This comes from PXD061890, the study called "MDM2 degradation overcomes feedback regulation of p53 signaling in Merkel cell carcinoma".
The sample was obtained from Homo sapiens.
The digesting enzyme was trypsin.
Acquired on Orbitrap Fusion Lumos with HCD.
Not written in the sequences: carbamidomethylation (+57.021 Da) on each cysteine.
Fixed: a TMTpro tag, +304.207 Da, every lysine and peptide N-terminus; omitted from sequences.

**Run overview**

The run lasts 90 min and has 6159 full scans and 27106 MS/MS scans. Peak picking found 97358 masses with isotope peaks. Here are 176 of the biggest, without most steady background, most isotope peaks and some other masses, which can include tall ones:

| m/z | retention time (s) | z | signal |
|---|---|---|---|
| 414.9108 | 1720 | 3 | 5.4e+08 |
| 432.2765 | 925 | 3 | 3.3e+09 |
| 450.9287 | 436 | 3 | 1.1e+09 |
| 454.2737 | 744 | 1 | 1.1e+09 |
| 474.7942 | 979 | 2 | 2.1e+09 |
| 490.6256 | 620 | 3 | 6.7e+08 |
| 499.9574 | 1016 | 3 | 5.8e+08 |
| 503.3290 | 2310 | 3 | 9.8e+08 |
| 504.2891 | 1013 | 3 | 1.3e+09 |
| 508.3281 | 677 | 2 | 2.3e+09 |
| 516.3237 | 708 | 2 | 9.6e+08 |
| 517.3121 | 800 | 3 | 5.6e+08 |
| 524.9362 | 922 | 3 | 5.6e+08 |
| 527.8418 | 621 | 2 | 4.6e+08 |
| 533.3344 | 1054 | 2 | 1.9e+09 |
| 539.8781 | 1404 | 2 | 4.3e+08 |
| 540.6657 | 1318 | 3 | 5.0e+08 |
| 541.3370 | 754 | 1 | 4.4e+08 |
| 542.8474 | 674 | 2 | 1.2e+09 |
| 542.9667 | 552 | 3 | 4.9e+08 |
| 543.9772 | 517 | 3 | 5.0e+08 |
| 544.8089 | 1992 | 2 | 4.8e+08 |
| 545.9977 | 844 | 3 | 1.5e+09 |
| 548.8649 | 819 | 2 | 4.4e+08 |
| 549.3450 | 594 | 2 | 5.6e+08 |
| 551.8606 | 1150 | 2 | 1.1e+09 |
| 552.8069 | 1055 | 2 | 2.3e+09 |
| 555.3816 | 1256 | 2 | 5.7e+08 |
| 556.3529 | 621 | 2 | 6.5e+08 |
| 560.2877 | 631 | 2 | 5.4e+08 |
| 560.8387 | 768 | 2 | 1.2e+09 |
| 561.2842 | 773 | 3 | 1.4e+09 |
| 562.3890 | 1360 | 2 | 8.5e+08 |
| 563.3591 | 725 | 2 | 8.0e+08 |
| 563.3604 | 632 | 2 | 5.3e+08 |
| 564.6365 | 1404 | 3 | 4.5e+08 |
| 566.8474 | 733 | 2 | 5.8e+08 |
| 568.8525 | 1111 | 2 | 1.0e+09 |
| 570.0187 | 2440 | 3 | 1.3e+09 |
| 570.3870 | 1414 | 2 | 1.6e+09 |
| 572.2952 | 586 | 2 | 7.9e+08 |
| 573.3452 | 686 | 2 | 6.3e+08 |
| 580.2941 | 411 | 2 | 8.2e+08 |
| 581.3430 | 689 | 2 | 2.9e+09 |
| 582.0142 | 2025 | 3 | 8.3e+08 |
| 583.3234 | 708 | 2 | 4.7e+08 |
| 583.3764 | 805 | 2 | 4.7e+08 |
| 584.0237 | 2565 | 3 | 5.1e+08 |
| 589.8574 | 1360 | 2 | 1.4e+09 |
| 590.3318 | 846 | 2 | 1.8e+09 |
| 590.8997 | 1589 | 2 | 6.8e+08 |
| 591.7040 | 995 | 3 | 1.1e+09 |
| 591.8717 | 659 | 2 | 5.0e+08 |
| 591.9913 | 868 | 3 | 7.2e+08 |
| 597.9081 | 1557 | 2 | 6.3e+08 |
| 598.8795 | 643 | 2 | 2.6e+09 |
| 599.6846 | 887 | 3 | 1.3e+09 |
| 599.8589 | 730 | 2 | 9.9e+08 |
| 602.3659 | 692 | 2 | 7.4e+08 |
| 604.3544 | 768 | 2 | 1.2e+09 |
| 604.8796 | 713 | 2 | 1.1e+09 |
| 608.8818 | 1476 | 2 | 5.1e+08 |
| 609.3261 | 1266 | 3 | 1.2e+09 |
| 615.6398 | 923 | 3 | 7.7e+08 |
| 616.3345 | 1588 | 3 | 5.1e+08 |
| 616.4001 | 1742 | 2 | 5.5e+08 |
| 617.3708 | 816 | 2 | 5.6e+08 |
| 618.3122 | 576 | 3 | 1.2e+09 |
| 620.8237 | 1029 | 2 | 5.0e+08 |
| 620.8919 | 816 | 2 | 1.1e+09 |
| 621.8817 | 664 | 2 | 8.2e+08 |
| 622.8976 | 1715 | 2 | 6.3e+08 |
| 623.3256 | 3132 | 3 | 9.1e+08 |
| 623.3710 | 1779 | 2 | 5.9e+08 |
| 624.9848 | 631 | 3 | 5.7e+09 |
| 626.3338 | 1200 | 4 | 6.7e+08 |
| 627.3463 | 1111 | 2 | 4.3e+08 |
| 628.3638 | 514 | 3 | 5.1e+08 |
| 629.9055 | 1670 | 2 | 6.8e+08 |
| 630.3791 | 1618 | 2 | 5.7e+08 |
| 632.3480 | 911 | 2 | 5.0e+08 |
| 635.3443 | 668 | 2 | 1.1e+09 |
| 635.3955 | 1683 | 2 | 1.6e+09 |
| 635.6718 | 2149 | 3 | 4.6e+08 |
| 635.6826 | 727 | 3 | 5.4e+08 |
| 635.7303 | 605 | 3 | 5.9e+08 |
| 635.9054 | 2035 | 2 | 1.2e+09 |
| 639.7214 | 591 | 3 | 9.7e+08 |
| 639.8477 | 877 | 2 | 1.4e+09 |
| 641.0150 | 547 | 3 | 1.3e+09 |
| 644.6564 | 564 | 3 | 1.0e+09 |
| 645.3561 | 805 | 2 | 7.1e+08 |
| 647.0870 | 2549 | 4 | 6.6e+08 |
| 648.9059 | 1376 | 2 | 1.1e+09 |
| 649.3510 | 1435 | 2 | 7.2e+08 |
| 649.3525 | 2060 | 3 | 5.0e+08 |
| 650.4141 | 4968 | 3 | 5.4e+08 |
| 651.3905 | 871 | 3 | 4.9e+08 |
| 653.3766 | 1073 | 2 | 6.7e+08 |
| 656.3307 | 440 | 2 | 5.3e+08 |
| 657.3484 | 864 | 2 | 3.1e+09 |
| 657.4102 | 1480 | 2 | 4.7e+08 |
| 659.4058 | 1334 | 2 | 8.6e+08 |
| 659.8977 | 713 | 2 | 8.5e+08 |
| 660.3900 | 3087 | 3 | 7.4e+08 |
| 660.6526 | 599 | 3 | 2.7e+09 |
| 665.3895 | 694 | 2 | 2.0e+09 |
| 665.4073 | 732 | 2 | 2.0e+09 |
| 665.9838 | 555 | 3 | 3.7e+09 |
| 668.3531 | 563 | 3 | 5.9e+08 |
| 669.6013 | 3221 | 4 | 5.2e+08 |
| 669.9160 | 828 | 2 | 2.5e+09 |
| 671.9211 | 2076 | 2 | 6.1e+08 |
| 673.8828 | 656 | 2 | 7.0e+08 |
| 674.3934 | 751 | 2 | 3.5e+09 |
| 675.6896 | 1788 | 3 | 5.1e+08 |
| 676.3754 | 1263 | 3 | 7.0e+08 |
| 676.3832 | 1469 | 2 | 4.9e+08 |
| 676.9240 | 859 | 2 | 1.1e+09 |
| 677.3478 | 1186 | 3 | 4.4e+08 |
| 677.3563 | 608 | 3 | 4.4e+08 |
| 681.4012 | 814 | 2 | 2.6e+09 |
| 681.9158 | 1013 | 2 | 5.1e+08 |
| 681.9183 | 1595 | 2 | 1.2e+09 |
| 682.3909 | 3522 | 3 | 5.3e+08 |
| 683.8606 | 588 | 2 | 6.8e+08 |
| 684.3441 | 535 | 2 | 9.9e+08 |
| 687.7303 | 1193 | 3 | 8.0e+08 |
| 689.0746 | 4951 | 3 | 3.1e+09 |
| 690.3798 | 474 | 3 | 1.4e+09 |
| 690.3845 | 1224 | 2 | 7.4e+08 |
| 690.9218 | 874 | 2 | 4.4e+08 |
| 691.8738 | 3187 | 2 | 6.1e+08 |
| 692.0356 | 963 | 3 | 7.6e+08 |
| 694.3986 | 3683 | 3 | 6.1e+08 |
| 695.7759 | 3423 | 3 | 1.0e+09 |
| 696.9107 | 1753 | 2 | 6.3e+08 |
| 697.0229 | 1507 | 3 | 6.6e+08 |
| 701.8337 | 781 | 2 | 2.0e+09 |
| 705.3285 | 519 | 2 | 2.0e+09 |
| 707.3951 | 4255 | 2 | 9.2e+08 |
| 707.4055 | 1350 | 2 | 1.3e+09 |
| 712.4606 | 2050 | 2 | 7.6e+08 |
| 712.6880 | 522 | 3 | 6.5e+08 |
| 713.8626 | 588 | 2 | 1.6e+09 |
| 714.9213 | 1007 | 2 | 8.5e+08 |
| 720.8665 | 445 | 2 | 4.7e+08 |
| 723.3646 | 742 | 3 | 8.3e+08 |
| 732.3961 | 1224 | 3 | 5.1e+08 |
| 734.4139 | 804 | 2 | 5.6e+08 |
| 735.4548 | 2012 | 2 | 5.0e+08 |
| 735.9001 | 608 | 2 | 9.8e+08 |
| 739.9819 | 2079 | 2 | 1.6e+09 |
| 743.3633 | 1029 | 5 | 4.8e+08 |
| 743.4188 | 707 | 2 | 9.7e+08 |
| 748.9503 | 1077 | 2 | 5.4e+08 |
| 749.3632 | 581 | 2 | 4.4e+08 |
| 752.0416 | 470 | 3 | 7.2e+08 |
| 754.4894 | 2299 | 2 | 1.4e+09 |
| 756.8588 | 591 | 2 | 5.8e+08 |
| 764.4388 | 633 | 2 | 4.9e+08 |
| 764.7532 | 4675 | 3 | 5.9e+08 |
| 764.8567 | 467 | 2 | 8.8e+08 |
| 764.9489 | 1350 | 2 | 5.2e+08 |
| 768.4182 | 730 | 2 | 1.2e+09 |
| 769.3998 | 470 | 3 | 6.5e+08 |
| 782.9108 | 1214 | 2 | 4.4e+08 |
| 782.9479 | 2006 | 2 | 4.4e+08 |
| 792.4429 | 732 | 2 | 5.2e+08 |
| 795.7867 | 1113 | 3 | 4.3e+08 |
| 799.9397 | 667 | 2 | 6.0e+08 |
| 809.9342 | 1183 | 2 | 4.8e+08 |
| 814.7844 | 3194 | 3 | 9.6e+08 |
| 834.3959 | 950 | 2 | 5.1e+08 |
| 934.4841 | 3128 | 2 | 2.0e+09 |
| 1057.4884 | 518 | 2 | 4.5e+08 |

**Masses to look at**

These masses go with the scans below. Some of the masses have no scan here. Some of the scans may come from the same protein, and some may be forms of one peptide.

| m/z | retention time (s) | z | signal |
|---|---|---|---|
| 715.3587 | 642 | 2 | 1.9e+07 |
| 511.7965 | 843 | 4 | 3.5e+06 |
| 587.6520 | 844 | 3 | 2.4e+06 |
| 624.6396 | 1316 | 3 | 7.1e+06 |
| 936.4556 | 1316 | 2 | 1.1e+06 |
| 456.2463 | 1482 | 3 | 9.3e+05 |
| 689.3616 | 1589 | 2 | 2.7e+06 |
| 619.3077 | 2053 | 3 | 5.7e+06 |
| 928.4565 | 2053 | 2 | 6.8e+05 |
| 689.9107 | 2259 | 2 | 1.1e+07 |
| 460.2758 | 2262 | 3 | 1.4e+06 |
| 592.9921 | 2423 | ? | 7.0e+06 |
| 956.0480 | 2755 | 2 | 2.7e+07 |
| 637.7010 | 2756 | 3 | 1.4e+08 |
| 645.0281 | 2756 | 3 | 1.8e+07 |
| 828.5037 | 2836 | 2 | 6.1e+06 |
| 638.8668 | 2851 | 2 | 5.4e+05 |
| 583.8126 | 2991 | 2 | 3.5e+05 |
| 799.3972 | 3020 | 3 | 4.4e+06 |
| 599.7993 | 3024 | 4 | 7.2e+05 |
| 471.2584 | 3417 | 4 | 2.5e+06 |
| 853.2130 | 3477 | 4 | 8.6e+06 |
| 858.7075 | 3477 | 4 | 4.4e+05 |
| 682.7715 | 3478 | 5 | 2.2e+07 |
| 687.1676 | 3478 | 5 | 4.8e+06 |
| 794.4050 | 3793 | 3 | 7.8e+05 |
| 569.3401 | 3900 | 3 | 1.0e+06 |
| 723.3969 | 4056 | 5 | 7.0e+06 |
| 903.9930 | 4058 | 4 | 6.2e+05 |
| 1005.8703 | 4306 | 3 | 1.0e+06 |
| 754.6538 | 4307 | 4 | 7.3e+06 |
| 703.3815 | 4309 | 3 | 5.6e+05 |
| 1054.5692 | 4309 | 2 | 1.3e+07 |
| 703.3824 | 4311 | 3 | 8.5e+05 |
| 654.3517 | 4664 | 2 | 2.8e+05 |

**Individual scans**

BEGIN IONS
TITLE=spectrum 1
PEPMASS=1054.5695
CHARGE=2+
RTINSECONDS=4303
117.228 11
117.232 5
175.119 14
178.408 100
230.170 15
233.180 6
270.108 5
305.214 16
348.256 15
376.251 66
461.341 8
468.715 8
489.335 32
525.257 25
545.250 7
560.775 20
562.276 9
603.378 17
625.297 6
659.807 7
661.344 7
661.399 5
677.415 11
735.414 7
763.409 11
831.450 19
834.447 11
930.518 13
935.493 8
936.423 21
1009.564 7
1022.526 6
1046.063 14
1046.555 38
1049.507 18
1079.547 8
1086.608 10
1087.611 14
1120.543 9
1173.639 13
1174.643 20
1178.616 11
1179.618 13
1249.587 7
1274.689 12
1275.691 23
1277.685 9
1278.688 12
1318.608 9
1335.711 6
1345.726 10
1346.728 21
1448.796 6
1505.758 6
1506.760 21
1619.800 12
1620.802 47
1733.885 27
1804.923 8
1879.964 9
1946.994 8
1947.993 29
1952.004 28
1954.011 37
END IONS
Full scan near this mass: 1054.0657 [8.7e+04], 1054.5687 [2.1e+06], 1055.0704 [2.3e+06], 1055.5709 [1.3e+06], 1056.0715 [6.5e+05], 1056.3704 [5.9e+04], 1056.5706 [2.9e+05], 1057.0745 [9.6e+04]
First choice: AINCATSGVVGLVNCLR
Match probability: 0.99
Other contenders: n/a
Protein: Fatty acid synthase (FASN, P49327)
Peak annotations: 175.119 (y1), 562.276 (y4), 661.344 (y5), 831.450 (y7), 930.518 (y8), 1086.608 (y10), 1173.639 (y11), 1274.689 (y12), 1345.726 (y13), 1505.758 (y14), 1619.800 (y15), 376.251 (b1), 489.335 (b2), 603.378 (b3), 763.409 (b4), 834.447 (b5), 935.493 (b6), 1022.526 (b7), 1079.547 (b8), 1178.616 (b9), 1277.685 (b10), 545.250 (y4-NH3), 348.256 (a1), 461.341 (a2), 735.414 (a4), 1046.063 (prec-NH3++), 305.214 (intact tag), 1179.618 (b9 isotope), 1278.688 (b10 isotope)

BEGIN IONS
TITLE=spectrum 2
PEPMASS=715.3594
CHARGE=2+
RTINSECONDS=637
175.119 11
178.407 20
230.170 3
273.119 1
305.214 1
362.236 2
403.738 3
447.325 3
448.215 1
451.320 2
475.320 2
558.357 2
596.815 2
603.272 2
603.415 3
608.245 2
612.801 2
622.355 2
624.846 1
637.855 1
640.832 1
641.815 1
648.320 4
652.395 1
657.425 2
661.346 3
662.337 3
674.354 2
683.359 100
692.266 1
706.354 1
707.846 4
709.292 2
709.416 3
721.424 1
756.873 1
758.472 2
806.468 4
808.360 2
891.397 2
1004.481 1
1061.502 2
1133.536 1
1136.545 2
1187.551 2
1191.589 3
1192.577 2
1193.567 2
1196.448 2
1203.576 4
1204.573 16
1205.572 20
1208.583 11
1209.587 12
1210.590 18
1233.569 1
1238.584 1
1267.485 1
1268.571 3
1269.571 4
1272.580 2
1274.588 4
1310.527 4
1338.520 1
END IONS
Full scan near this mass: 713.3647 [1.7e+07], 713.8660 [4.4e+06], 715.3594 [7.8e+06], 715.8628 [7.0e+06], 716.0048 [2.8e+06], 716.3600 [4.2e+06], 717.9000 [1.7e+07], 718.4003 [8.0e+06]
First choice: GLM[Oxidation]VTCGTDR
Match probability: 0.90
Other contenders: n/a
Protein: WD repeat and FYVE domain-containing protein 1 (WDFY1, Q8IWB7)
Peak annotations: 175.119 (y1), 448.215 (y4), 608.245 (y5), 709.292 (y6), 808.360 (y7), 362.236 (b1), 475.320 (b2), 622.355 (b3), 721.424 (b4), 273.119 (y2-NH3), 692.266 (y6-NH3), 891.397 (y8-CH4SO), 1004.481 (y9-CH4SO), 558.357 (b3-CH4SO), 657.425 (b4-CH4SO), 758.472 (b5-CH4SO), 447.325 (a2), 683.359 (prec-CH4SO++), 706.354 (prec-H2O++), 305.214 (intact tag)

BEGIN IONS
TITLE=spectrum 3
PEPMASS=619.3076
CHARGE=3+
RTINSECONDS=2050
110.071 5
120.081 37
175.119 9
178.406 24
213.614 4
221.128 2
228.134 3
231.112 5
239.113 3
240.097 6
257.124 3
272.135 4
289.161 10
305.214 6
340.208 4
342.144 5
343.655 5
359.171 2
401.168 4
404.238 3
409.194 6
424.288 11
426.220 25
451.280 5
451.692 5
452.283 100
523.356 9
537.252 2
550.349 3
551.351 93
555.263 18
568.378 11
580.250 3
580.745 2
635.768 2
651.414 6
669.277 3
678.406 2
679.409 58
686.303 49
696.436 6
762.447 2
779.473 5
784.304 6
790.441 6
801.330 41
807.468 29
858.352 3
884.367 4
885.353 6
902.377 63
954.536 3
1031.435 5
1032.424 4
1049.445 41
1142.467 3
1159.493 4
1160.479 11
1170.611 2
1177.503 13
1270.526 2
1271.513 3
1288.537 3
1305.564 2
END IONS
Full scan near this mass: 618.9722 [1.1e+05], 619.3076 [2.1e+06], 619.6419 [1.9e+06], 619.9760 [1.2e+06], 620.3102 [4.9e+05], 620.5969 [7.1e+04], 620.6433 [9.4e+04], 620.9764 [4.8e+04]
First choice: FVQQFTDMEHNR
Match probability: 0.99
Other contenders: n/a
Protein: Fatty acid synthase (FASN, P49327)
Peak annotations: 175.119 (y1), 289.161 (y2), 426.220 (y3), 213.614 (y3++), 555.263 (y4), 686.303 (y5), 343.655 (y5++), 801.330 (y6), 401.168 (y6++), 902.377 (y7), 451.692 (y7++), 1049.445 (y8), 1177.503 (y9), 1305.564 (y10), 452.283 (b1), 551.351 (b2), 679.409 (b3), 807.468 (b4), 954.536 (b5), 1170.611 (b7), 272.135 (y2-NH3), 409.194 (y3-NH3), 537.252 (y4-H2O), 669.277 (y5-NH3), 784.304 (y6-NH3), 884.367 (y7-H2O), 885.353 (y7-NH3), 1031.435 (y8-H2O), 1032.424 (y8-NH3), 1159.493 (y9-H2O), 1160.479 (y9-NH3), 580.250 (y9-H2O++), 580.745 (y9-NH3++), 1288.537 (y10-NH3), 790.441 (b4-NH3), 424.288 (a1), 523.356 (a2), 651.414 (a3), 779.473 (a4), 228.134 (int(VQ)), 257.124 (int(QQ)), 110.071 (imm(H)), 120.081 (imm(F)), 305.214 (intact tag)

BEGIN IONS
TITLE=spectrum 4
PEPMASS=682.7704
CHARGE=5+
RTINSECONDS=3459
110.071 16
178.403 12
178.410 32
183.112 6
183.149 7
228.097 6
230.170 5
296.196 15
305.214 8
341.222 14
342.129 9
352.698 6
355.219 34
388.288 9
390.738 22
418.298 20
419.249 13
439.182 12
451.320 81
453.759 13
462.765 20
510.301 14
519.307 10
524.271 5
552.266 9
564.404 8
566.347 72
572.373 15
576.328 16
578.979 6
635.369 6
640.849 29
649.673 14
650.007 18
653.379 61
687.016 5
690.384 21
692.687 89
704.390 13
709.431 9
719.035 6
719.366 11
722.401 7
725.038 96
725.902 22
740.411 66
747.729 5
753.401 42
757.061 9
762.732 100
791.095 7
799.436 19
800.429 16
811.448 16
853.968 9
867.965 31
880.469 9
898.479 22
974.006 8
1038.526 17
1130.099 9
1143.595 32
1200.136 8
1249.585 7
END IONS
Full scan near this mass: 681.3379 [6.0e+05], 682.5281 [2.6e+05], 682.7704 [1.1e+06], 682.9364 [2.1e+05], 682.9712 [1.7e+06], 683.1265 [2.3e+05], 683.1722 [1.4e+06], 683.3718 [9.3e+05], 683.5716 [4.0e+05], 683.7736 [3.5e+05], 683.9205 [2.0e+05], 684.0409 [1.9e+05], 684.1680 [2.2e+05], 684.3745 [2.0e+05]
First choice: LPGHAGSINEVAFHPDEPIIISASSDK
Match probability: 0.99
Other contenders: n/a
Protein: U5 small nuclear ribonucleoprotein 40 kDa protein (SNRNP40, Q96DI7)
Peak annotations: 451.320 (y1), 566.347 (y2), 653.379 (y3), 740.411 (y4), 811.448 (y5), 898.479 (y6), 1130.099 (y18++), 418.298 (b1), 572.373 (b3), 709.431 (b4), 355.219 (b4++), 390.738 (b5++), 419.249 (b6++), 462.765 (b7++), 519.307 (b8++), 576.328 (b9++), 640.849 (b10++), 690.384 (b11++), 725.902 (b12++), 799.436 (b13++), 867.965 (b14++), 578.979 (b14+++), 974.006 (b16++), 649.673 (b16+++), 1038.526 (b17++), 692.687 (b17+++), 725.038 (b18+++), 1143.595 (b19++), 762.732 (b19+++), 1200.136 (b20++), 800.429 (b20+++), 635.369 (y3-H2O), 722.401 (y4-H2O), 880.469 (y6-H2O), 453.759 (b7-H2O++), 510.301 (b8-H2O++), 342.129 (int(PDE)), 439.182 (int(PDEP)), 552.266 (int(PDEPI)), 110.071 (imm(H)), 305.214 (intact tag), 650.007 (b16+++ isotope)

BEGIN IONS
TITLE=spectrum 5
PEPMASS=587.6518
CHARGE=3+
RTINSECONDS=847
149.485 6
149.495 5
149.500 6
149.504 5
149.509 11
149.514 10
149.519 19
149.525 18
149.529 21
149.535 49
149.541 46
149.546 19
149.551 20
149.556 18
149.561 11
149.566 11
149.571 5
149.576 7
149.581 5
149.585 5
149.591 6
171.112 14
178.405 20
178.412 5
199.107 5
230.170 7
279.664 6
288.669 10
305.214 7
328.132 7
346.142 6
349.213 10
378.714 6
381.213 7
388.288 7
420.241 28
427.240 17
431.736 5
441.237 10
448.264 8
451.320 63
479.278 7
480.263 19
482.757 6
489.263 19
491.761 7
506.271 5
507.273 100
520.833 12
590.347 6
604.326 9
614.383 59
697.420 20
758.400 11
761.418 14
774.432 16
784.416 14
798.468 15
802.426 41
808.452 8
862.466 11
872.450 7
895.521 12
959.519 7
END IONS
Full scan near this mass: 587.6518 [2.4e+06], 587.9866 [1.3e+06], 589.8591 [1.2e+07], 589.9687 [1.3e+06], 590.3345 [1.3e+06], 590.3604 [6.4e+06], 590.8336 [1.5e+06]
First choice: DSPPTPTM[Oxidation]YK
Match probability: 0.99
Other contenders: n/a
Protein: Palmitoyltransferase ZDHHC5 (ZDHHC5, Q9C0B5)
Peak annotations: 451.320 (y1), 614.383 (y2), 761.418 (y3), 381.213 (y3++), 862.466 (y4), 431.736 (y4++), 959.519 (y5), 480.263 (y5++), 420.241 (b1), 507.273 (b2), 604.326 (b3), 802.426 (b5), 697.420 (y3-CH4SO), 349.213 (y3-CH4SO++), 798.468 (y4-CH4SO), 895.521 (y5-CH4SO), 448.264 (y5-CH4SO++), 489.263 (b2-H2O), 784.416 (b5-H2O), 479.278 (a2), 774.432 (a5), 171.112 (int(PT-CO)), 199.107 (int(PT)), 328.132 (int(PTM[Oxidation]-H2O)), 346.142 (int(PTM[Oxidation])), 305.214 (intact tag)

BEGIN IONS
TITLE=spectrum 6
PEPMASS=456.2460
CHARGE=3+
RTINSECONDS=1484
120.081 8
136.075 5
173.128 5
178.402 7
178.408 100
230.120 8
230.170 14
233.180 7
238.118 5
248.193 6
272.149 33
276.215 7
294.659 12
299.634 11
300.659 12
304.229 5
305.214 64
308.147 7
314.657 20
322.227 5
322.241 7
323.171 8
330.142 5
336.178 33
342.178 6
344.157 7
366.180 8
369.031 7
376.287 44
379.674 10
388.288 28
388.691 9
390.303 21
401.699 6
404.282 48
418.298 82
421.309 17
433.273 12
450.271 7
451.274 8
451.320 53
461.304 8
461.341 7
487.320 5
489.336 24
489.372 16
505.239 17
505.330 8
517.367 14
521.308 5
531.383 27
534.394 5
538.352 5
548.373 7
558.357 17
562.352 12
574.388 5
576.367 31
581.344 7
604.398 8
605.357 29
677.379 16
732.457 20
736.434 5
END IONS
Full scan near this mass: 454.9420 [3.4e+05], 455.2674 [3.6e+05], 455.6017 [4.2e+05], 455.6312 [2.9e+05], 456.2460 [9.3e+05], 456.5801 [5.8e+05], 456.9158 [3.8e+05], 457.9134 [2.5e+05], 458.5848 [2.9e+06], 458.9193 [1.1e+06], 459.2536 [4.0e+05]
First choice: none found

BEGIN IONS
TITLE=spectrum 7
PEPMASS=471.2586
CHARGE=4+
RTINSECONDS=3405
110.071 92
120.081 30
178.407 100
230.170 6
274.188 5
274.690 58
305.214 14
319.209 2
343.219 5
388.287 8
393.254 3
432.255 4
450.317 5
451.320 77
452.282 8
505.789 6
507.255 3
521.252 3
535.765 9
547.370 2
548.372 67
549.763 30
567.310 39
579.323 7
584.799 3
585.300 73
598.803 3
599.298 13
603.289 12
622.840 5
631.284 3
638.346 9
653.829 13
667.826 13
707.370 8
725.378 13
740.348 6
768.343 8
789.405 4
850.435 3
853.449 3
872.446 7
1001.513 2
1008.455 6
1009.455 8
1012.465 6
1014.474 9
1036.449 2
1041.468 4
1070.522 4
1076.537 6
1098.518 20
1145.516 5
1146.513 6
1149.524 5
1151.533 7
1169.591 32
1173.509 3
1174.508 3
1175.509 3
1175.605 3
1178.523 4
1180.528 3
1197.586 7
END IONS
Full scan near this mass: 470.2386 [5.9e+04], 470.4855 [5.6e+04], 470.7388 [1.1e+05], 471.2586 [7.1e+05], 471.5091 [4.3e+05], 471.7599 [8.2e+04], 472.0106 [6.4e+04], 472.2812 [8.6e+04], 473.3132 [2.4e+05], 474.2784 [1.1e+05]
First choice: no reliable match

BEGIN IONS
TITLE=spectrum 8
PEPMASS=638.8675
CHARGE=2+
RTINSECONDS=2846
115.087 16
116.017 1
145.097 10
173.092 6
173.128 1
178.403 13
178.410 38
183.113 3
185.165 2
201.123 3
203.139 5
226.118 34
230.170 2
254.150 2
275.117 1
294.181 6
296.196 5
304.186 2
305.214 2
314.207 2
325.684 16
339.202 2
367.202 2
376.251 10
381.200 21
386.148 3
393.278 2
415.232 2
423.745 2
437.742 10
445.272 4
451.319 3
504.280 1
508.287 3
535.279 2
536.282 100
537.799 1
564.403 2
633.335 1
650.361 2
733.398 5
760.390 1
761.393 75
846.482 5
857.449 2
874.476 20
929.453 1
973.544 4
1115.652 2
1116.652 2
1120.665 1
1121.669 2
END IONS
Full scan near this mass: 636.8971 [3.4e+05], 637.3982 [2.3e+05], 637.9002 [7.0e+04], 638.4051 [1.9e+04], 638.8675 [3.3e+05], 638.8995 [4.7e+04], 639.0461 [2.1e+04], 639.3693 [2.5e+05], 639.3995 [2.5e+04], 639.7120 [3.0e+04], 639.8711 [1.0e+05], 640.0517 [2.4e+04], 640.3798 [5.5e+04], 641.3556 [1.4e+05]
First choice: ACPQIVTAL
Match probability: 0.99
Other contenders: n/a
Protein: Unhealthy ribosome biogenesis protein 2 homolog (URB2, Q14146)
Peak annotations: 203.139 (y2), 304.186 (y3), 376.251 (b1), 536.282 (b2), 633.335 (b3), 761.393 (b4), 874.476 (b5), 973.544 (b6), 857.449 (b5-NH3), 508.287 (a2), 733.398 (a4), 846.482 (a5), 145.097 (int(TA-CO)), 173.092 (int(TA)), 173.128 (int(VT-CO)), 183.113 (int(VT-H2O)), 201.123 (int(VT)), 226.118 (int(PQ)), 296.196 (int(IVT-H2O)), 314.207 (int(IVT)), 339.202 (int(PQI)), 386.148 (int(CPQ)), 305.214 (intact tag)

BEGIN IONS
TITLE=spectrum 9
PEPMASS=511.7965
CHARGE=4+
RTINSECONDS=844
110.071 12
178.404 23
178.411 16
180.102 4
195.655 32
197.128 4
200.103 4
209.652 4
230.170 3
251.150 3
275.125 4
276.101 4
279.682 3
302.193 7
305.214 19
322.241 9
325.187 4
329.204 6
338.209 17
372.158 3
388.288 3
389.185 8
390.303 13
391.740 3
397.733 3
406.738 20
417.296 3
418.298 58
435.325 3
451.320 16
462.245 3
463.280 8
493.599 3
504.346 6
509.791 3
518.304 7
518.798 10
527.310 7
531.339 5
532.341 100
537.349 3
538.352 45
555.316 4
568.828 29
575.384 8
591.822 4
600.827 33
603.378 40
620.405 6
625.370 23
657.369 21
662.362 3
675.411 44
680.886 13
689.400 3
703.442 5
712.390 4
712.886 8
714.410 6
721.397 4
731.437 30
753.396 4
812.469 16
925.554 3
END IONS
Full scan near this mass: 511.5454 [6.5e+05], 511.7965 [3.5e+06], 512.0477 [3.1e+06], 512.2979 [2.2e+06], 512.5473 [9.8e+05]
First choice: INAQIM[Oxidation]QLHHSK
Match probability: 0.99
Other contenders: n/a
Protein: Superoxide dismutase [Mn], mitochondrial (SOD2, P04179)
Peak annotations: 451.320 (y1), 538.352 (y2), 675.411 (y3), 338.209 (y3++), 812.469 (y4), 406.738 (y4++), 925.554 (y5), 463.280 (y5++), 527.310 (y6++), 600.827 (y7++), 657.369 (y8++), 721.397 (y9++), 418.298 (b1), 532.341 (b2), 603.378 (b3), 731.437 (b4), 329.204 (y3-H2O++), 397.733 (y4-H2O++), 518.304 (y6-H2O++), 518.798 (y6-NH3++), 568.828 (y7-CH4SO++), 591.822 (y7-H2O++), 625.370 (y8-CH4SO++), 689.400 (y9-CH4SO++), 712.390 (y9-H2O++), 712.886 (y9-NH3++), 714.410 (b4-NH3), 390.303 (a1), 504.346 (a2), 575.384 (a3), 703.442 (a4), 200.103 (int(AQ)), 251.150 (int(LH)), 275.125 (int(HH)), 276.101 (int(M[Oxidation]Q)), 389.185 (int(QIM[Oxidation])), 110.071 (imm(H)), 305.214 (intact tag)

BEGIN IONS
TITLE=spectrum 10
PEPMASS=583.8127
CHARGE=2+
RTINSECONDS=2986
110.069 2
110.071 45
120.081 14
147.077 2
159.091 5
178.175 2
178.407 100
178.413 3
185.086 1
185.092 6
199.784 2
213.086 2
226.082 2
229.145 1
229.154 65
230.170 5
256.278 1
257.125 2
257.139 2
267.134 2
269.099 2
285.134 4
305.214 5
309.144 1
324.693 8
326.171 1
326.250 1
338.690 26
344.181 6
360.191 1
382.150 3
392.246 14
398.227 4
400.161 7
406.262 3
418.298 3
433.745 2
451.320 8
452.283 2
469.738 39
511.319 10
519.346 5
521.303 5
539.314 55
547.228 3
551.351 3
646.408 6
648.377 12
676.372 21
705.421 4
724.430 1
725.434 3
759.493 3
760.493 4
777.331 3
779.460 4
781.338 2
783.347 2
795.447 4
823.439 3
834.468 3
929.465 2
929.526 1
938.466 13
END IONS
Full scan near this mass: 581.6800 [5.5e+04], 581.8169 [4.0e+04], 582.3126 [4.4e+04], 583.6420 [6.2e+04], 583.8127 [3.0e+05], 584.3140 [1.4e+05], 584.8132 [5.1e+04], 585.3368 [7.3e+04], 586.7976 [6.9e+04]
First choice: SFHFDPL
Match probability: 0.90
Other contenders: n/a
Protein: Palmitoyltransferase ZDHHC5 (ZDHHC5, Q9C0B5)
Peak annotations: 229.154 (y2), 344.181 (y3), 392.246 (b1), 539.314 (b2), 676.372 (b3), 823.439 (b4), 938.466 (b5), 469.738 (b5++), 326.171 (y3-H2O), 521.303 (b2-H2O), 511.319 (a2), 648.377 (a3), 795.447 (a4), 185.092 (int(DP-CO)), 213.086 (int(DP)), 257.139 (int(FH-CO)), 285.134 (int(FH)), 400.161 (int(HFD)), 547.228 (int(FHFD)), 110.071 (imm(H)), 120.081 (imm(F)), 305.214 (intact tag)

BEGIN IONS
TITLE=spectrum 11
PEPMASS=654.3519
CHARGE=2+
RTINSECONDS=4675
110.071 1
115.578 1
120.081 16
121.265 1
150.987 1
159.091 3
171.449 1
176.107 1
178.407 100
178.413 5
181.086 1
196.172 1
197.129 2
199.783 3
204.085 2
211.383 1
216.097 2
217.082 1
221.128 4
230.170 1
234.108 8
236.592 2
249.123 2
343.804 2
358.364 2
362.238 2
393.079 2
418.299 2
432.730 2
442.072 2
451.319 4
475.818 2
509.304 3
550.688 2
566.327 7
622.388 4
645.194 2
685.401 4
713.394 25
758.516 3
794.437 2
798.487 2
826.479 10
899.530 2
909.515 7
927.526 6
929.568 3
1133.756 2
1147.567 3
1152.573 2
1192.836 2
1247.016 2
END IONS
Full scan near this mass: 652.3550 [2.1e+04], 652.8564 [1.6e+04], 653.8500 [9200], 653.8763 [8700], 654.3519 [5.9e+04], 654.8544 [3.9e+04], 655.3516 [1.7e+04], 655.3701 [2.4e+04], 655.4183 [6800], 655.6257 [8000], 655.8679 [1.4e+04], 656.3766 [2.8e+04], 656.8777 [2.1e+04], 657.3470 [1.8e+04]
First choice: GFGFITFTN
Match probability: 0.99
Other contenders: n/a
Protein: RNA-binding protein 3 (RBM3, P98179)
Peak annotations: 234.108 (y2), 362.238 (b1), 509.304 (b2), 566.327 (b3), 713.394 (b4), 826.479 (b5), 927.526 (b6), 216.097 (y2-H2O), 217.082 (y2-NH3), 909.515 (b6-H2O), 685.401 (a4), 798.487 (a5), 899.530 (a6), 120.081 (imm(F))

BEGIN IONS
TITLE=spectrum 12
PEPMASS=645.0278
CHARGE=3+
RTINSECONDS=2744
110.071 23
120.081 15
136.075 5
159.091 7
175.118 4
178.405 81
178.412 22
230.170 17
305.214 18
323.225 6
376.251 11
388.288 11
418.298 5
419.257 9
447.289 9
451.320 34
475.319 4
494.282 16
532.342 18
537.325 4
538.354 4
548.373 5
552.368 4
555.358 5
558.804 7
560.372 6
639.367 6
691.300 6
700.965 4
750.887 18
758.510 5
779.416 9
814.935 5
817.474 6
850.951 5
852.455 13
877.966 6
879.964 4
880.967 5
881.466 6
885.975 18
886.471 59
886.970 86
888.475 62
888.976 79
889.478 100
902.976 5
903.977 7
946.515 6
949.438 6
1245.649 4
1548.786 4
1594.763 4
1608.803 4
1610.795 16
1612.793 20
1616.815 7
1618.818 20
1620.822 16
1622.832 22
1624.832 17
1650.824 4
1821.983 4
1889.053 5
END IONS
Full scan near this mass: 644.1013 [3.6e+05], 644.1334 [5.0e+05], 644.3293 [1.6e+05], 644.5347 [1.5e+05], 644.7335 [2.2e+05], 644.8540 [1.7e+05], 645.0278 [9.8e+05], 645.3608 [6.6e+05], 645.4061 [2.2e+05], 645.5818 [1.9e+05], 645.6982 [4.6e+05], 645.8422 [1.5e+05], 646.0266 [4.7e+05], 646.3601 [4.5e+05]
First choice: unknown

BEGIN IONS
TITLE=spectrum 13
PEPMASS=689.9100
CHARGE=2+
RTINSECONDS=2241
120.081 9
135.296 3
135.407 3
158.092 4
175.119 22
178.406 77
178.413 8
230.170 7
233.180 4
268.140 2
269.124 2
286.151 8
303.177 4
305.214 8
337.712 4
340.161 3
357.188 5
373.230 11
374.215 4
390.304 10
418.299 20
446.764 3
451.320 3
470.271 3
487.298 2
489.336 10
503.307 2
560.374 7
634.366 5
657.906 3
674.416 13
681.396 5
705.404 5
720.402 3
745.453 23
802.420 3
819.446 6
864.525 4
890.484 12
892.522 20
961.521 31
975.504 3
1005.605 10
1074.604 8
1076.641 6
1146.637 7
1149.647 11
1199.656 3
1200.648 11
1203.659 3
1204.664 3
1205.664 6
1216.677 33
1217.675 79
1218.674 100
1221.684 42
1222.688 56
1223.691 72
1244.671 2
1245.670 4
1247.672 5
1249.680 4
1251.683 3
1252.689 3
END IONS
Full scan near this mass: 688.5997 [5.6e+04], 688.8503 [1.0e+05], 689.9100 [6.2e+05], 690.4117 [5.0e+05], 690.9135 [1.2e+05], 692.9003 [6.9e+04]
First choice: LAANAFLAQR
Match probability: 0.99
Other contenders: n/a
Protein: UDP-glucose 6-dehydrogenase (UGDH, O60701)
Peak annotations: 175.119 (y1), 303.177 (y2), 374.215 (y3), 487.298 (y4), 634.366 (y5), 705.404 (y6), 819.446 (y7), 890.484 (y8), 961.521 (y9), 418.299 (b1), 489.336 (b2), 560.374 (b3), 674.416 (b4), 745.453 (b5), 892.522 (b6), 1005.605 (b7), 1076.641 (b8), 158.092 (y1-NH3), 286.151 (y2-NH3), 357.188 (y3-NH3), 470.271 (y4-NH3), 802.420 (y7-NH3), 390.304 (a1), 864.525 (a6), 681.396 (prec-NH3++), 120.081 (imm(F)), 305.214 (intact tag)

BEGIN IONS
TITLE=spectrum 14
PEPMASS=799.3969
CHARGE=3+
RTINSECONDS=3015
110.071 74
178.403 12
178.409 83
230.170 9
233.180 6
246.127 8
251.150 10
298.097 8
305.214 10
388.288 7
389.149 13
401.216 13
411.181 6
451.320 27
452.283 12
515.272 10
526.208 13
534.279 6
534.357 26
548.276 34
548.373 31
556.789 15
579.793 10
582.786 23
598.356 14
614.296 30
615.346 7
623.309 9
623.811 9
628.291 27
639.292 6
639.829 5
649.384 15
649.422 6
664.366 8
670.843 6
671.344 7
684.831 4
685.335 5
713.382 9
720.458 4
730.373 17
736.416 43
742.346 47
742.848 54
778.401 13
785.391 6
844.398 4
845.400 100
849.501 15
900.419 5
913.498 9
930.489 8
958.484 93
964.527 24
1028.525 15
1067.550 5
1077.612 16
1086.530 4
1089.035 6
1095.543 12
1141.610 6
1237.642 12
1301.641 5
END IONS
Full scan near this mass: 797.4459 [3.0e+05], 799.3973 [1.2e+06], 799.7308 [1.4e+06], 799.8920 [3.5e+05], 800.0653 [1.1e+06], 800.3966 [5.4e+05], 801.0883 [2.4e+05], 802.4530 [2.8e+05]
First choice: FYDDLHCIDISDM[Oxidation]K
Match probability: 0.99
Other contenders: n/a
Protein: Rab9 effector protein with kelch motifs (RABEPK, Q7Z6M1)
Peak annotations: 451.320 (y1), 598.356 (y2), 713.382 (y3), 913.498 (y5), 1028.525 (y6), 1141.610 (y7), 1301.641 (y8), 452.283 (b1), 615.346 (b2), 730.373 (b3), 845.400 (b4), 958.484 (b5), 1095.543 (b6), 548.276 (b6++), 628.291 (b7++), 684.831 (b8++), 742.346 (b9++), 534.357 (y2-CH4SO), 649.384 (y3-CH4SO), 736.416 (y4-CH4SO), 849.501 (y5-CH4SO), 964.527 (y6-CH4SO), 1077.612 (y7-CH4SO), 1237.642 (y8-CH4SO), 930.489 (a5), 1067.550 (a6), 251.150 (int(LH)), 298.097 (int(HC)), 389.149 (int(CID)), 411.181 (int(LHC)), 526.208 (int(DLHC)), 110.071 (imm(H)), 305.214 (intact tag), 685.335 (b8++ isotope), 742.848 (b9++ isotope)

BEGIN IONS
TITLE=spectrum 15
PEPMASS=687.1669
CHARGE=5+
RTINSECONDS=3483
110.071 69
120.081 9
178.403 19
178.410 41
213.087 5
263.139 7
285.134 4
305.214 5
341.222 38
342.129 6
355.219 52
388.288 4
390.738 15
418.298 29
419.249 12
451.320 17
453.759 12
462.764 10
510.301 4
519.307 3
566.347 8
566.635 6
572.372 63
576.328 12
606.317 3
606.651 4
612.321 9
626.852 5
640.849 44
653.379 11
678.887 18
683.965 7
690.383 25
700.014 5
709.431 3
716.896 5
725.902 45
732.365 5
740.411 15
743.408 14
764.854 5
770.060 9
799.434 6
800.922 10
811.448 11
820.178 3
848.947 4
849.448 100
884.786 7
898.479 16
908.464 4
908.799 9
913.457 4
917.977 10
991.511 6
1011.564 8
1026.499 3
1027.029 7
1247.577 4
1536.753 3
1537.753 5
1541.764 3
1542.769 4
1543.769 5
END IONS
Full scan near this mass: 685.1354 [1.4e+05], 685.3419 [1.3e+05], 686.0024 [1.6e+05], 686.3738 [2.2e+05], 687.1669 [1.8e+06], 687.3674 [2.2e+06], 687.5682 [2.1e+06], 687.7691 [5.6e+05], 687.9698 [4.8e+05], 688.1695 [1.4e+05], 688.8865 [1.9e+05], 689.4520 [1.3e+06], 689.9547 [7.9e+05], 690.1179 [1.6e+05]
Against scan 4, this peptide measures about 21.98 Da heavier. Recurring here: scan 4's b12++, b13++, y1, y2, y3, y4, y5 and y6. Moved by the same mass, divided by the ion's charge: scan 4's b17+++ to 700.014, b18+++ to 732.365, b19+++ to 770.060.
First choice: LPGHAGSINEVAFHPDEPIIISASSDK, carrying a sodium ion in place of a proton (+21.982 Da) at an undetermined site
Match probability: 0.90
Other contenders: n/a
Protein: U5 small nuclear ribonucleoprotein 40 kDa protein (SNRNP40, Q96DI7)
Peak annotations: 451.320 (y1), 566.347 (y2), 653.379 (y3), 740.411 (y4), 811.448 (y5), 898.479 (y6), 1011.564 (y7), 743.408 (y11++), 800.922 (y12++), 849.448 (y13++), 917.977 (y14++), 612.321 (y14+++), 991.511 (y15++), 1027.029 (y16++), 884.786 (y22+++), 908.464 (y23+++), 418.298 (b1), 572.372 (b3), 709.431 (b4), 355.219 (b4++), 390.738 (b5++), 419.249 (b6++), 462.764 (b7++), 519.307 (b8++), 576.328 (b9++), 640.849 (b10++), 690.383 (b11++), 725.902 (b12++), 799.434 (b13++), 700.014 (b17+++), 732.365 (b18+++), 770.060 (b19+++), 453.759 (b7-H2O++), 510.301 (b8-H2O++), 716.896 (b12-H2O++), 213.087 (int(PD)), 285.134 (int(FH)), 110.071 (imm(H)), 120.081 (imm(F)), 305.214 (intact tag), 908.799 (y23+++ isotope)

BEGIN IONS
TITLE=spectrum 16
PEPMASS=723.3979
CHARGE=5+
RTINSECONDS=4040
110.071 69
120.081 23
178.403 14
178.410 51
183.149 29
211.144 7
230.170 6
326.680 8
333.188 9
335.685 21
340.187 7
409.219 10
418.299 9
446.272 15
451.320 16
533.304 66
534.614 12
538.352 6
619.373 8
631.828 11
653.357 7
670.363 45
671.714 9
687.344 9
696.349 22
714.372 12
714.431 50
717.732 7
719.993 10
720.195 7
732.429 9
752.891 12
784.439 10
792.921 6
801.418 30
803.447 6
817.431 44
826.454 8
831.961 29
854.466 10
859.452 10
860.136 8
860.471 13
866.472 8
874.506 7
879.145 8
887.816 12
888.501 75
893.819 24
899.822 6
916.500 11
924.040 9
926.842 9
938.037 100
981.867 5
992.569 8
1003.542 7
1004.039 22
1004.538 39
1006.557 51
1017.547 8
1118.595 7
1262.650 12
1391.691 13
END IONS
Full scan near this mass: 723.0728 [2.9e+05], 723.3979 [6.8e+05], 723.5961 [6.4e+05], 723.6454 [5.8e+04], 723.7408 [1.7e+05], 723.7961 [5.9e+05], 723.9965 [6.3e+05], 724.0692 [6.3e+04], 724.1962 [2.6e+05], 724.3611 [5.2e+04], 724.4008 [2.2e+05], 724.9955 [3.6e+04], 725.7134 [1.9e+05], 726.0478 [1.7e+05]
First choice: LNSVQSSERPLFLVHPIEGSTTVFHSLASR
Match probability: 0.99
Other contenders: n/a
Protein: Fatty acid synthase (FASN, P49327)
Peak annotations: 333.188 (y3), 446.272 (y4), 533.304 (y5), 670.363 (y6), 335.685 (y6++), 817.431 (y7), 409.219 (y7++), 916.500 (y8), 1017.547 (y9), 1118.595 (y10), 1262.650 (y12), 631.828 (y12++), 1391.691 (y13), 696.349 (y13++), 752.891 (y14++), 801.418 (y15++), 534.614 (y15+++), 418.299 (b1), 619.373 (b3), 653.357 (b9++), 831.961 (b12++), 888.501 (b13++), 938.037 (b14++), 1006.557 (b15++), 784.439 (b18+++), 803.447 (b19+++), 899.822 (b22+++), 981.867 (b24+++), 326.680 (y6-H2O++), 687.344 (y13-H2O++), 1003.542 (b7-NH3), 719.993 (prec-NH3^5), 183.149 (int(PL-CO)), 211.144 (int(PL)), 340.187 (int(PIE)), 110.071 (imm(H)), 120.081 (imm(F)), 720.195 (prec-NH3^5 isotope)

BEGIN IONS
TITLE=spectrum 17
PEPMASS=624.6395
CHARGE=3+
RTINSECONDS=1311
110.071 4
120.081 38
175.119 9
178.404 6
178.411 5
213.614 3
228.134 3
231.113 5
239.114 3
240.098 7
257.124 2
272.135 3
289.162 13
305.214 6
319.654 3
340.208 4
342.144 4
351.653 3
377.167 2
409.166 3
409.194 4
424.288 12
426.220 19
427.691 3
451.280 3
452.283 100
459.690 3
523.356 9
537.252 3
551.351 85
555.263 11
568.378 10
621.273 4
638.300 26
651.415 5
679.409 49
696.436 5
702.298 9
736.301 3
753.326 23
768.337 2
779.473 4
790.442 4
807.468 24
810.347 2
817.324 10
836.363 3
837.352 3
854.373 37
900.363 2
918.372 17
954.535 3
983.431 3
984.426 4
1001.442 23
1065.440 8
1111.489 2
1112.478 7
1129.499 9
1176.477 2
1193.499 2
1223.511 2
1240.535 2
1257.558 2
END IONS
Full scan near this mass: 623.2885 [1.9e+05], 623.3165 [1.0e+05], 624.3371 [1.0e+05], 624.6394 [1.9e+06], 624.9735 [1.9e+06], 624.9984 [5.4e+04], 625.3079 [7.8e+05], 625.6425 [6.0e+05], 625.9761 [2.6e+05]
Relative to scan 3, the neutral mass is about 16.00 Da heavier. The peaks in common include scan 3's b3, b4, b5, y1, y2, y3, y3++ and y4. Moved by the same mass, divided by the ion's charge: scan 3's y5 to 702.298, y5++ to 351.653, y6 to 817.324, y6++ to 409.166, y7 to 918.372.
First choice: FVQQFTDM[Oxidation]EHNR
Match probability: 0.99
Other contenders: n/a
Protein: Fatty acid synthase (FASN, P49327)
Peak annotations: 175.119 (y1), 289.162 (y2), 426.220 (y3), 213.614 (y3++), 555.263 (y4), 702.298 (y5), 351.653 (y5++), 817.324 (y6), 409.166 (y6++), 918.372 (y7), 459.690 (y7++), 1065.440 (y8), 1193.499 (y9), 452.283 (b1), 551.351 (b2), 679.409 (b3), 807.468 (b4), 954.535 (b5), 272.135 (y2-NH3), 409.194 (y3-NH3), 537.252 (y4-H2O), 638.300 (y5-CH4SO), 319.654 (y5-CH4SO++), 753.326 (y6-CH4SO), 377.167 (y6-CH4SO++), 854.373 (y7-CH4SO), 900.363 (y7-H2O), 427.691 (y7-CH4SO++), 1001.442 (y8-CH4SO), 1129.499 (y9-CH4SO), 1176.477 (y9-NH3), 1257.558 (y10-CH4SO), 790.442 (b4-NH3), 424.288 (a1), 523.356 (a2), 651.415 (a3), 779.473 (a4), 228.134 (int(VQ)), 257.124 (int(QQ)), 110.071 (imm(H)), 120.081 (imm(F)), 305.214 (intact tag)

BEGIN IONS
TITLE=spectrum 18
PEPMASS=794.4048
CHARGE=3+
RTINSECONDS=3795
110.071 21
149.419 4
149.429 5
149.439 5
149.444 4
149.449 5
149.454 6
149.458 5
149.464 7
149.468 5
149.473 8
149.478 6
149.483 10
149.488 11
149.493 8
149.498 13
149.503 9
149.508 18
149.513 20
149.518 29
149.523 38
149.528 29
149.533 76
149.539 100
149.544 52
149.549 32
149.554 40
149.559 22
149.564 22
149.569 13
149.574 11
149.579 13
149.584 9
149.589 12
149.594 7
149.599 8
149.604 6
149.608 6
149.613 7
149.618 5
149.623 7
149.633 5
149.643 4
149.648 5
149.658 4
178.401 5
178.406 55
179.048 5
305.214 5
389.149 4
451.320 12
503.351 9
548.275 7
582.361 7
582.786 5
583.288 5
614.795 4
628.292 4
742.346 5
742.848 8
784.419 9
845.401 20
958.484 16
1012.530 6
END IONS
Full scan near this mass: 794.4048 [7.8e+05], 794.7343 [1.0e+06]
First choice: FYDDLHCIDISDMK via the M+1 peak
Match probability: 0.85
Other contenders: n/a
Protein: Rab9 effector protein with kelch motifs (RABEPK, Q7Z6M1)
Peak annotations: 451.320 (y1), 582.361 (y2), 784.419 (y4), 1012.530 (y6), 845.401 (b4), 958.484 (b5), 548.275 (b6++), 628.292 (b7++), 742.346 (b9++), 110.071 (imm(H)), 305.214 (intact tag), 742.848 (b9++ isotope)

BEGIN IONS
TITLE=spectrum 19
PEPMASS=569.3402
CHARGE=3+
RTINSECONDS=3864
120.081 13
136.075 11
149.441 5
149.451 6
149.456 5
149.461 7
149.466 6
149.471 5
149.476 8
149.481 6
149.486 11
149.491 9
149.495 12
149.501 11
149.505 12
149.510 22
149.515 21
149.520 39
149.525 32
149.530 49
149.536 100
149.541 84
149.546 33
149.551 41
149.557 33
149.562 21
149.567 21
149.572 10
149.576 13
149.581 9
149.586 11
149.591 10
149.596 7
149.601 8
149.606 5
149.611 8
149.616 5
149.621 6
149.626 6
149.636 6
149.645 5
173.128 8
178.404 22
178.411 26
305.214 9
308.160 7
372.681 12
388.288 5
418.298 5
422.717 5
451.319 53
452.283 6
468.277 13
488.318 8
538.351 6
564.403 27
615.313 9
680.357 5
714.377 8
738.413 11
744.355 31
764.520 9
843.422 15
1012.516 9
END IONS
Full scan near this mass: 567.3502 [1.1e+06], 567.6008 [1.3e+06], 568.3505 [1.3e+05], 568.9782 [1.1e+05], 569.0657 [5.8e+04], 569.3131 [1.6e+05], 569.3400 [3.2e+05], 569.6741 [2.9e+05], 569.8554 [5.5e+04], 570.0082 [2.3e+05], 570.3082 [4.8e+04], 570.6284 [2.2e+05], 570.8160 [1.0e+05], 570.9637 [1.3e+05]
First choice: YM[Oxidation]EVVSLLK
Match probability: 0.99
Other contenders: n/a
Protein: Glycerol-3-phosphate dehydrogenase, mitochondrial (GPD2, P43304)
Peak annotations: 451.319 (y1), 564.403 (y2), 764.520 (y4), 468.277 (b1), 615.313 (b2), 744.355 (b3), 843.422 (b4), 680.357 (b3-CH4SO), 136.075 (imm(Y)), 305.214 (intact tag)

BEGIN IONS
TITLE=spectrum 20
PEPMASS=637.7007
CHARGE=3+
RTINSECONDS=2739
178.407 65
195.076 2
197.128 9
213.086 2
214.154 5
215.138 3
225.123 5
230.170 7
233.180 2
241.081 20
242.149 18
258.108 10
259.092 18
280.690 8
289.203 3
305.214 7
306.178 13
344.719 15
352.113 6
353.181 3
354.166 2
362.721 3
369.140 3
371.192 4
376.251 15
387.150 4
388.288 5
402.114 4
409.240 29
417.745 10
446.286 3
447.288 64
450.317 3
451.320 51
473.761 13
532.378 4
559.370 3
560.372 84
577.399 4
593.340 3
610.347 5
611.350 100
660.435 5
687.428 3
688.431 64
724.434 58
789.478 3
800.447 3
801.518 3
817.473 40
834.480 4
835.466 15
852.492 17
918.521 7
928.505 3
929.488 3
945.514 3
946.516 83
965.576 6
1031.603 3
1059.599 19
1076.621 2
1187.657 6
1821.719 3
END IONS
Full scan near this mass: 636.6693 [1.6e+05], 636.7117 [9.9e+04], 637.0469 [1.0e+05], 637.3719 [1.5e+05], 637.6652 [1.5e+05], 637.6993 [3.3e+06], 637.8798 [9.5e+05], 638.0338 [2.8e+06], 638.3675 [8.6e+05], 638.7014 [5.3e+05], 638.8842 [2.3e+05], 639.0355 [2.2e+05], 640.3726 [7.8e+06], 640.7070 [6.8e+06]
First choice: AALQEELQLCK
Match probability: 0.99
Other contenders: n/a
Protein: Fatty acid synthase (FASN, P49327)
Peak annotations: 451.320 (y1), 611.350 (y2), 306.178 (y2++), 724.434 (y3), 362.721 (y3++), 852.492 (y4), 965.576 (y5), 376.251 (b1), 447.288 (b2), 560.372 (b3), 688.431 (b4), 817.473 (b5), 946.516 (b6), 1059.599 (b7), 1187.657 (b8), 593.340 (y2-H2O), 834.480 (y4-H2O), 835.466 (y4-NH3), 800.447 (b5-NH3), 928.505 (b6-H2O), 929.488 (b6-NH3), 532.378 (a3), 660.435 (a4), 789.478 (a5), 918.521 (a6), 1031.603 (a7), 214.154 (int(LQ-CO)), 241.081 (int(EE-H2O)), 242.149 (int(LQ)), 258.108 (int(QE)), 259.092 (int(EE)), 353.181 (int(LQE-H2O)), 369.140 (int(QEE-H2O)), 371.192 (int(LQE)), 387.150 (int(QEE)), 305.214 (intact tag)

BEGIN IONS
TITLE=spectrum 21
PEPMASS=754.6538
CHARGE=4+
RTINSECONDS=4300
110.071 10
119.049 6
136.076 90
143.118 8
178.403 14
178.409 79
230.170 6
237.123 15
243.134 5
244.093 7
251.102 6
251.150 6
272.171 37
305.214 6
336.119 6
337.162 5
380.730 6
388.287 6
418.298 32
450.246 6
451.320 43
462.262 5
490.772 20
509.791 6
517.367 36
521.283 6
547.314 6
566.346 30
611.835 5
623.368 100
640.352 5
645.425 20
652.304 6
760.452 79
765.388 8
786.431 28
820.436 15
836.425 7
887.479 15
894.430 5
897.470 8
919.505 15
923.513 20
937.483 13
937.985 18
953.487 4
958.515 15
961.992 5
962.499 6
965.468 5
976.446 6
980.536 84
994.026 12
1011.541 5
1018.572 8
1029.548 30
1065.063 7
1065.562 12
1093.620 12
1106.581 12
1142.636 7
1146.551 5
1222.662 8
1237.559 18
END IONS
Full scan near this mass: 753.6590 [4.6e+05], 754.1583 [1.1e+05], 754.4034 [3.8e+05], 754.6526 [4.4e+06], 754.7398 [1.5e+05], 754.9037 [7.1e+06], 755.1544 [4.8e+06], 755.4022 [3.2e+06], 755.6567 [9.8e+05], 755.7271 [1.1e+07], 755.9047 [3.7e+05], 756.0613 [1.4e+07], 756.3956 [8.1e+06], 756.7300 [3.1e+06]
First choice: LVQDYGLESEVAQHLAATYGDK
Match probability: 0.99
Other contenders: n/a
Protein: Glycerol-3-phosphate dehydrogenase, mitochondrial (GPD2, P43304)
Peak annotations: 451.320 (y1), 566.346 (y2), 623.368 (y3), 786.431 (y4), 887.479 (y5), 958.515 (y6), 1029.548 (y7), 1142.636 (y8), 640.352 (y9++), 897.470 (y14++), 961.992 (y15++), 418.298 (b1), 517.367 (b2), 645.425 (b3), 760.452 (b4), 923.513 (b5), 980.536 (b6), 1093.620 (b7), 1222.662 (b8), 937.483 (b14++), 994.026 (b15++), 1065.063 (b17++), 1011.541 (y7-H2O), 953.487 (y15-NH3++), 1106.581 (b18-H2O++), 243.134 (int(LE)), 244.093 (int(QD)), 251.150 (int(HL)), 336.119 (int(DYG)), 337.162 (int(AQH)), 450.246 (int(AQHL)), 110.071 (imm(H)), 136.076 (imm(Y)), 305.214 (intact tag), 937.985 (b14++ isotope), 962.499 (y15++ isotope), 1065.562 (b17++ isotope)

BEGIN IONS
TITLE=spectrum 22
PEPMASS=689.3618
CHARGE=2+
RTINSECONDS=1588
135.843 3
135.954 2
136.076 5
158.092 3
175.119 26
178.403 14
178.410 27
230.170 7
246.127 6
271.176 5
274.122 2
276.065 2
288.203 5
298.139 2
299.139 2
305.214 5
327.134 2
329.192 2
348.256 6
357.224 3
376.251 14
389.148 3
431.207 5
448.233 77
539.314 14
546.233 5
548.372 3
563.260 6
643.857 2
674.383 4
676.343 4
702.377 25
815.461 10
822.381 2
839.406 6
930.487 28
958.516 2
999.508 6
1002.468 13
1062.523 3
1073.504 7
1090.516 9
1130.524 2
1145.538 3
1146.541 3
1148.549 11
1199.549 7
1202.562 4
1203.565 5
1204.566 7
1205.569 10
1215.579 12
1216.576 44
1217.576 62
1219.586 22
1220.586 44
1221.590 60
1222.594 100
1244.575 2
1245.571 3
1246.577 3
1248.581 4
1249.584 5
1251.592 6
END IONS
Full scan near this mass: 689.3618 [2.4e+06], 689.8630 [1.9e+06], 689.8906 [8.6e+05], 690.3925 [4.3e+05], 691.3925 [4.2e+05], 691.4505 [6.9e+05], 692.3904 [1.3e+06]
First choice: AYYIDCIR
Match probability: 0.99
Other contenders: n/a
Protein: Fatty acid synthase (FASN, P49327)
Peak annotations: 175.119 (y1), 288.203 (y2), 448.233 (y3), 563.260 (y4), 676.343 (y5), 839.406 (y6), 1002.468 (y7), 376.251 (b1), 539.314 (b2), 702.377 (b3), 815.461 (b4), 930.487 (b5), 1090.516 (b6), 158.092 (y1-NH3), 271.176 (y2-NH3), 431.207 (y3-NH3), 546.233 (y4-NH3), 822.381 (y6-NH3), 348.256 (a1), 674.383 (a3), 1062.523 (a6), 389.148 (int(IDC)), 136.076 (imm(Y)), 305.214 (intact tag)

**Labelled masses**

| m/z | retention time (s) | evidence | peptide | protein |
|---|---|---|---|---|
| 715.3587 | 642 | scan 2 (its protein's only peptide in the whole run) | GLM[Oxidation]VTCGTDR | WDFY1 (rests on one peptide) |
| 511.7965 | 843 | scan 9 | INAQIM[Oxidation]QLHHSK | SOD2 |
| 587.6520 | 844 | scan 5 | DSPPTPTM[Oxidation]YK | ZDHHC5 |
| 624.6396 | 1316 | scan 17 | FVQQFTDM[Oxidation]EHNR | FASN |
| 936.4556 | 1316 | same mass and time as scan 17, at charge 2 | FVQQFTDM[Oxidation]EHNR | FASN |
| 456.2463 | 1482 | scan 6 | not assigned | - |
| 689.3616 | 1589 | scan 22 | AYYIDCIR | FASN |
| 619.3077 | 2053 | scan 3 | FVQQFTDMEHNR | FASN |
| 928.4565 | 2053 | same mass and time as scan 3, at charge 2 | FVQQFTDMEHNR | FASN |
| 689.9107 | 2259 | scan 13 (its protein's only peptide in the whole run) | LAANAFLAQR | UGDH (rests on one peptide) |
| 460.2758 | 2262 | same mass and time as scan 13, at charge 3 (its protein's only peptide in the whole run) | LAANAFLAQR | UGDH (rests on one peptide) |
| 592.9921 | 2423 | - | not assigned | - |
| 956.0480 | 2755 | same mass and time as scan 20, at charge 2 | AALQEELQLCK | FASN |
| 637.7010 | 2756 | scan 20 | AALQEELQLCK | FASN |
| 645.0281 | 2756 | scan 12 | not assigned | - |
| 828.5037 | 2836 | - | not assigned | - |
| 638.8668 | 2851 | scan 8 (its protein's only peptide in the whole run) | ACPQIVTAL | URB2 (rests on one peptide) |
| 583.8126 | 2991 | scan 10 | SFHFDPL | ZDHHC5 |
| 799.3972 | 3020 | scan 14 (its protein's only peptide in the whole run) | FYDDLHCIDISDM[Oxidation]K | RABEPK (rests on one peptide) |
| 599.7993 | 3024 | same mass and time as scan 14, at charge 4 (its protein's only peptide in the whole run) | FYDDLHCIDISDM[Oxidation]K | RABEPK (rests on one peptide) |
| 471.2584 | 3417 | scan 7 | not assigned | - |
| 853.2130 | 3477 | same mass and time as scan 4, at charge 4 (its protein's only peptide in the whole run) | LPGHAGSINEVAFHPDEPIIISASSDK | SNRNP40 (rests on one peptide) |
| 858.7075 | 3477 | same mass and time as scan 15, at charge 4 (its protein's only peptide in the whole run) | LPGHAGSINEVAFHPDEPIIISASSDK with a sodium ion in place of a proton (+21.982 Da); the site is not settled | SNRNP40 (rests on one peptide) |
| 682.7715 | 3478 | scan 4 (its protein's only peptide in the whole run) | LPGHAGSINEVAFHPDEPIIISASSDK | SNRNP40 (rests on one peptide) |
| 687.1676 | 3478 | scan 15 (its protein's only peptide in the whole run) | LPGHAGSINEVAFHPDEPIIISASSDK, carrying a sodium ion in place of a proton (+21.982 Da) at an undetermined site | SNRNP40 (rests on one peptide) |
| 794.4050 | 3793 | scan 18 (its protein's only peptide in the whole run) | FYDDLHCIDISDMK via the M+1 peak | RABEPK (rests on one peptide) |
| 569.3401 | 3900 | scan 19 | YM[Oxidation]EVVSLLK | GPD2 |
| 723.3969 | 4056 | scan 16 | LNSVQSSERPLFLVHPIEGSTTVFHSLASR | FASN |
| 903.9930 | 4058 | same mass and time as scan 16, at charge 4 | LNSVQSSERPLFLVHPIEGSTTVFHSLASR | FASN |
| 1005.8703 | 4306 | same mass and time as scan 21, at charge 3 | LVQDYGLESEVAQHLAATYGDK | GPD2 |
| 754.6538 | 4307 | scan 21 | LVQDYGLESEVAQHLAATYGDK | GPD2 |
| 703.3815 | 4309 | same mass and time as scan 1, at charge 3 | AINCATSGVVGLVNCLR | FASN |
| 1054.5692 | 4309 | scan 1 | AINCATSGVVGLVNCLR | FASN |
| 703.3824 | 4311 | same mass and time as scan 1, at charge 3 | AINCATSGVVGLVNCLR | FASN |
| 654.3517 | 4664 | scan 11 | GFGFITFTN | RBM3 |

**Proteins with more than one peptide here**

- Scans 1, 3, 16, 17, 20 and 22: 5 peptides of Fatty acid synthase (FASN, P49327). These scans cover residues 1132-1142, 1445-1461, 2234-2263, 2287-2294 and 2371-2382 of its 2511 residues.
- Scans 5 and 10: 2 peptides of Palmitoyltransferase ZDHHC5 (ZDHHC5, Q9C0B5). These scans cover residues 344-353 and 415-421 of its 715 residues.
- Scans 19 and 21: 2 peptides of Glycerol-3-phosphate dehydrogenase, mitochondrial (GPD2, P43304). These scans cover residues 246-254 and 483-504 of its 727 residues.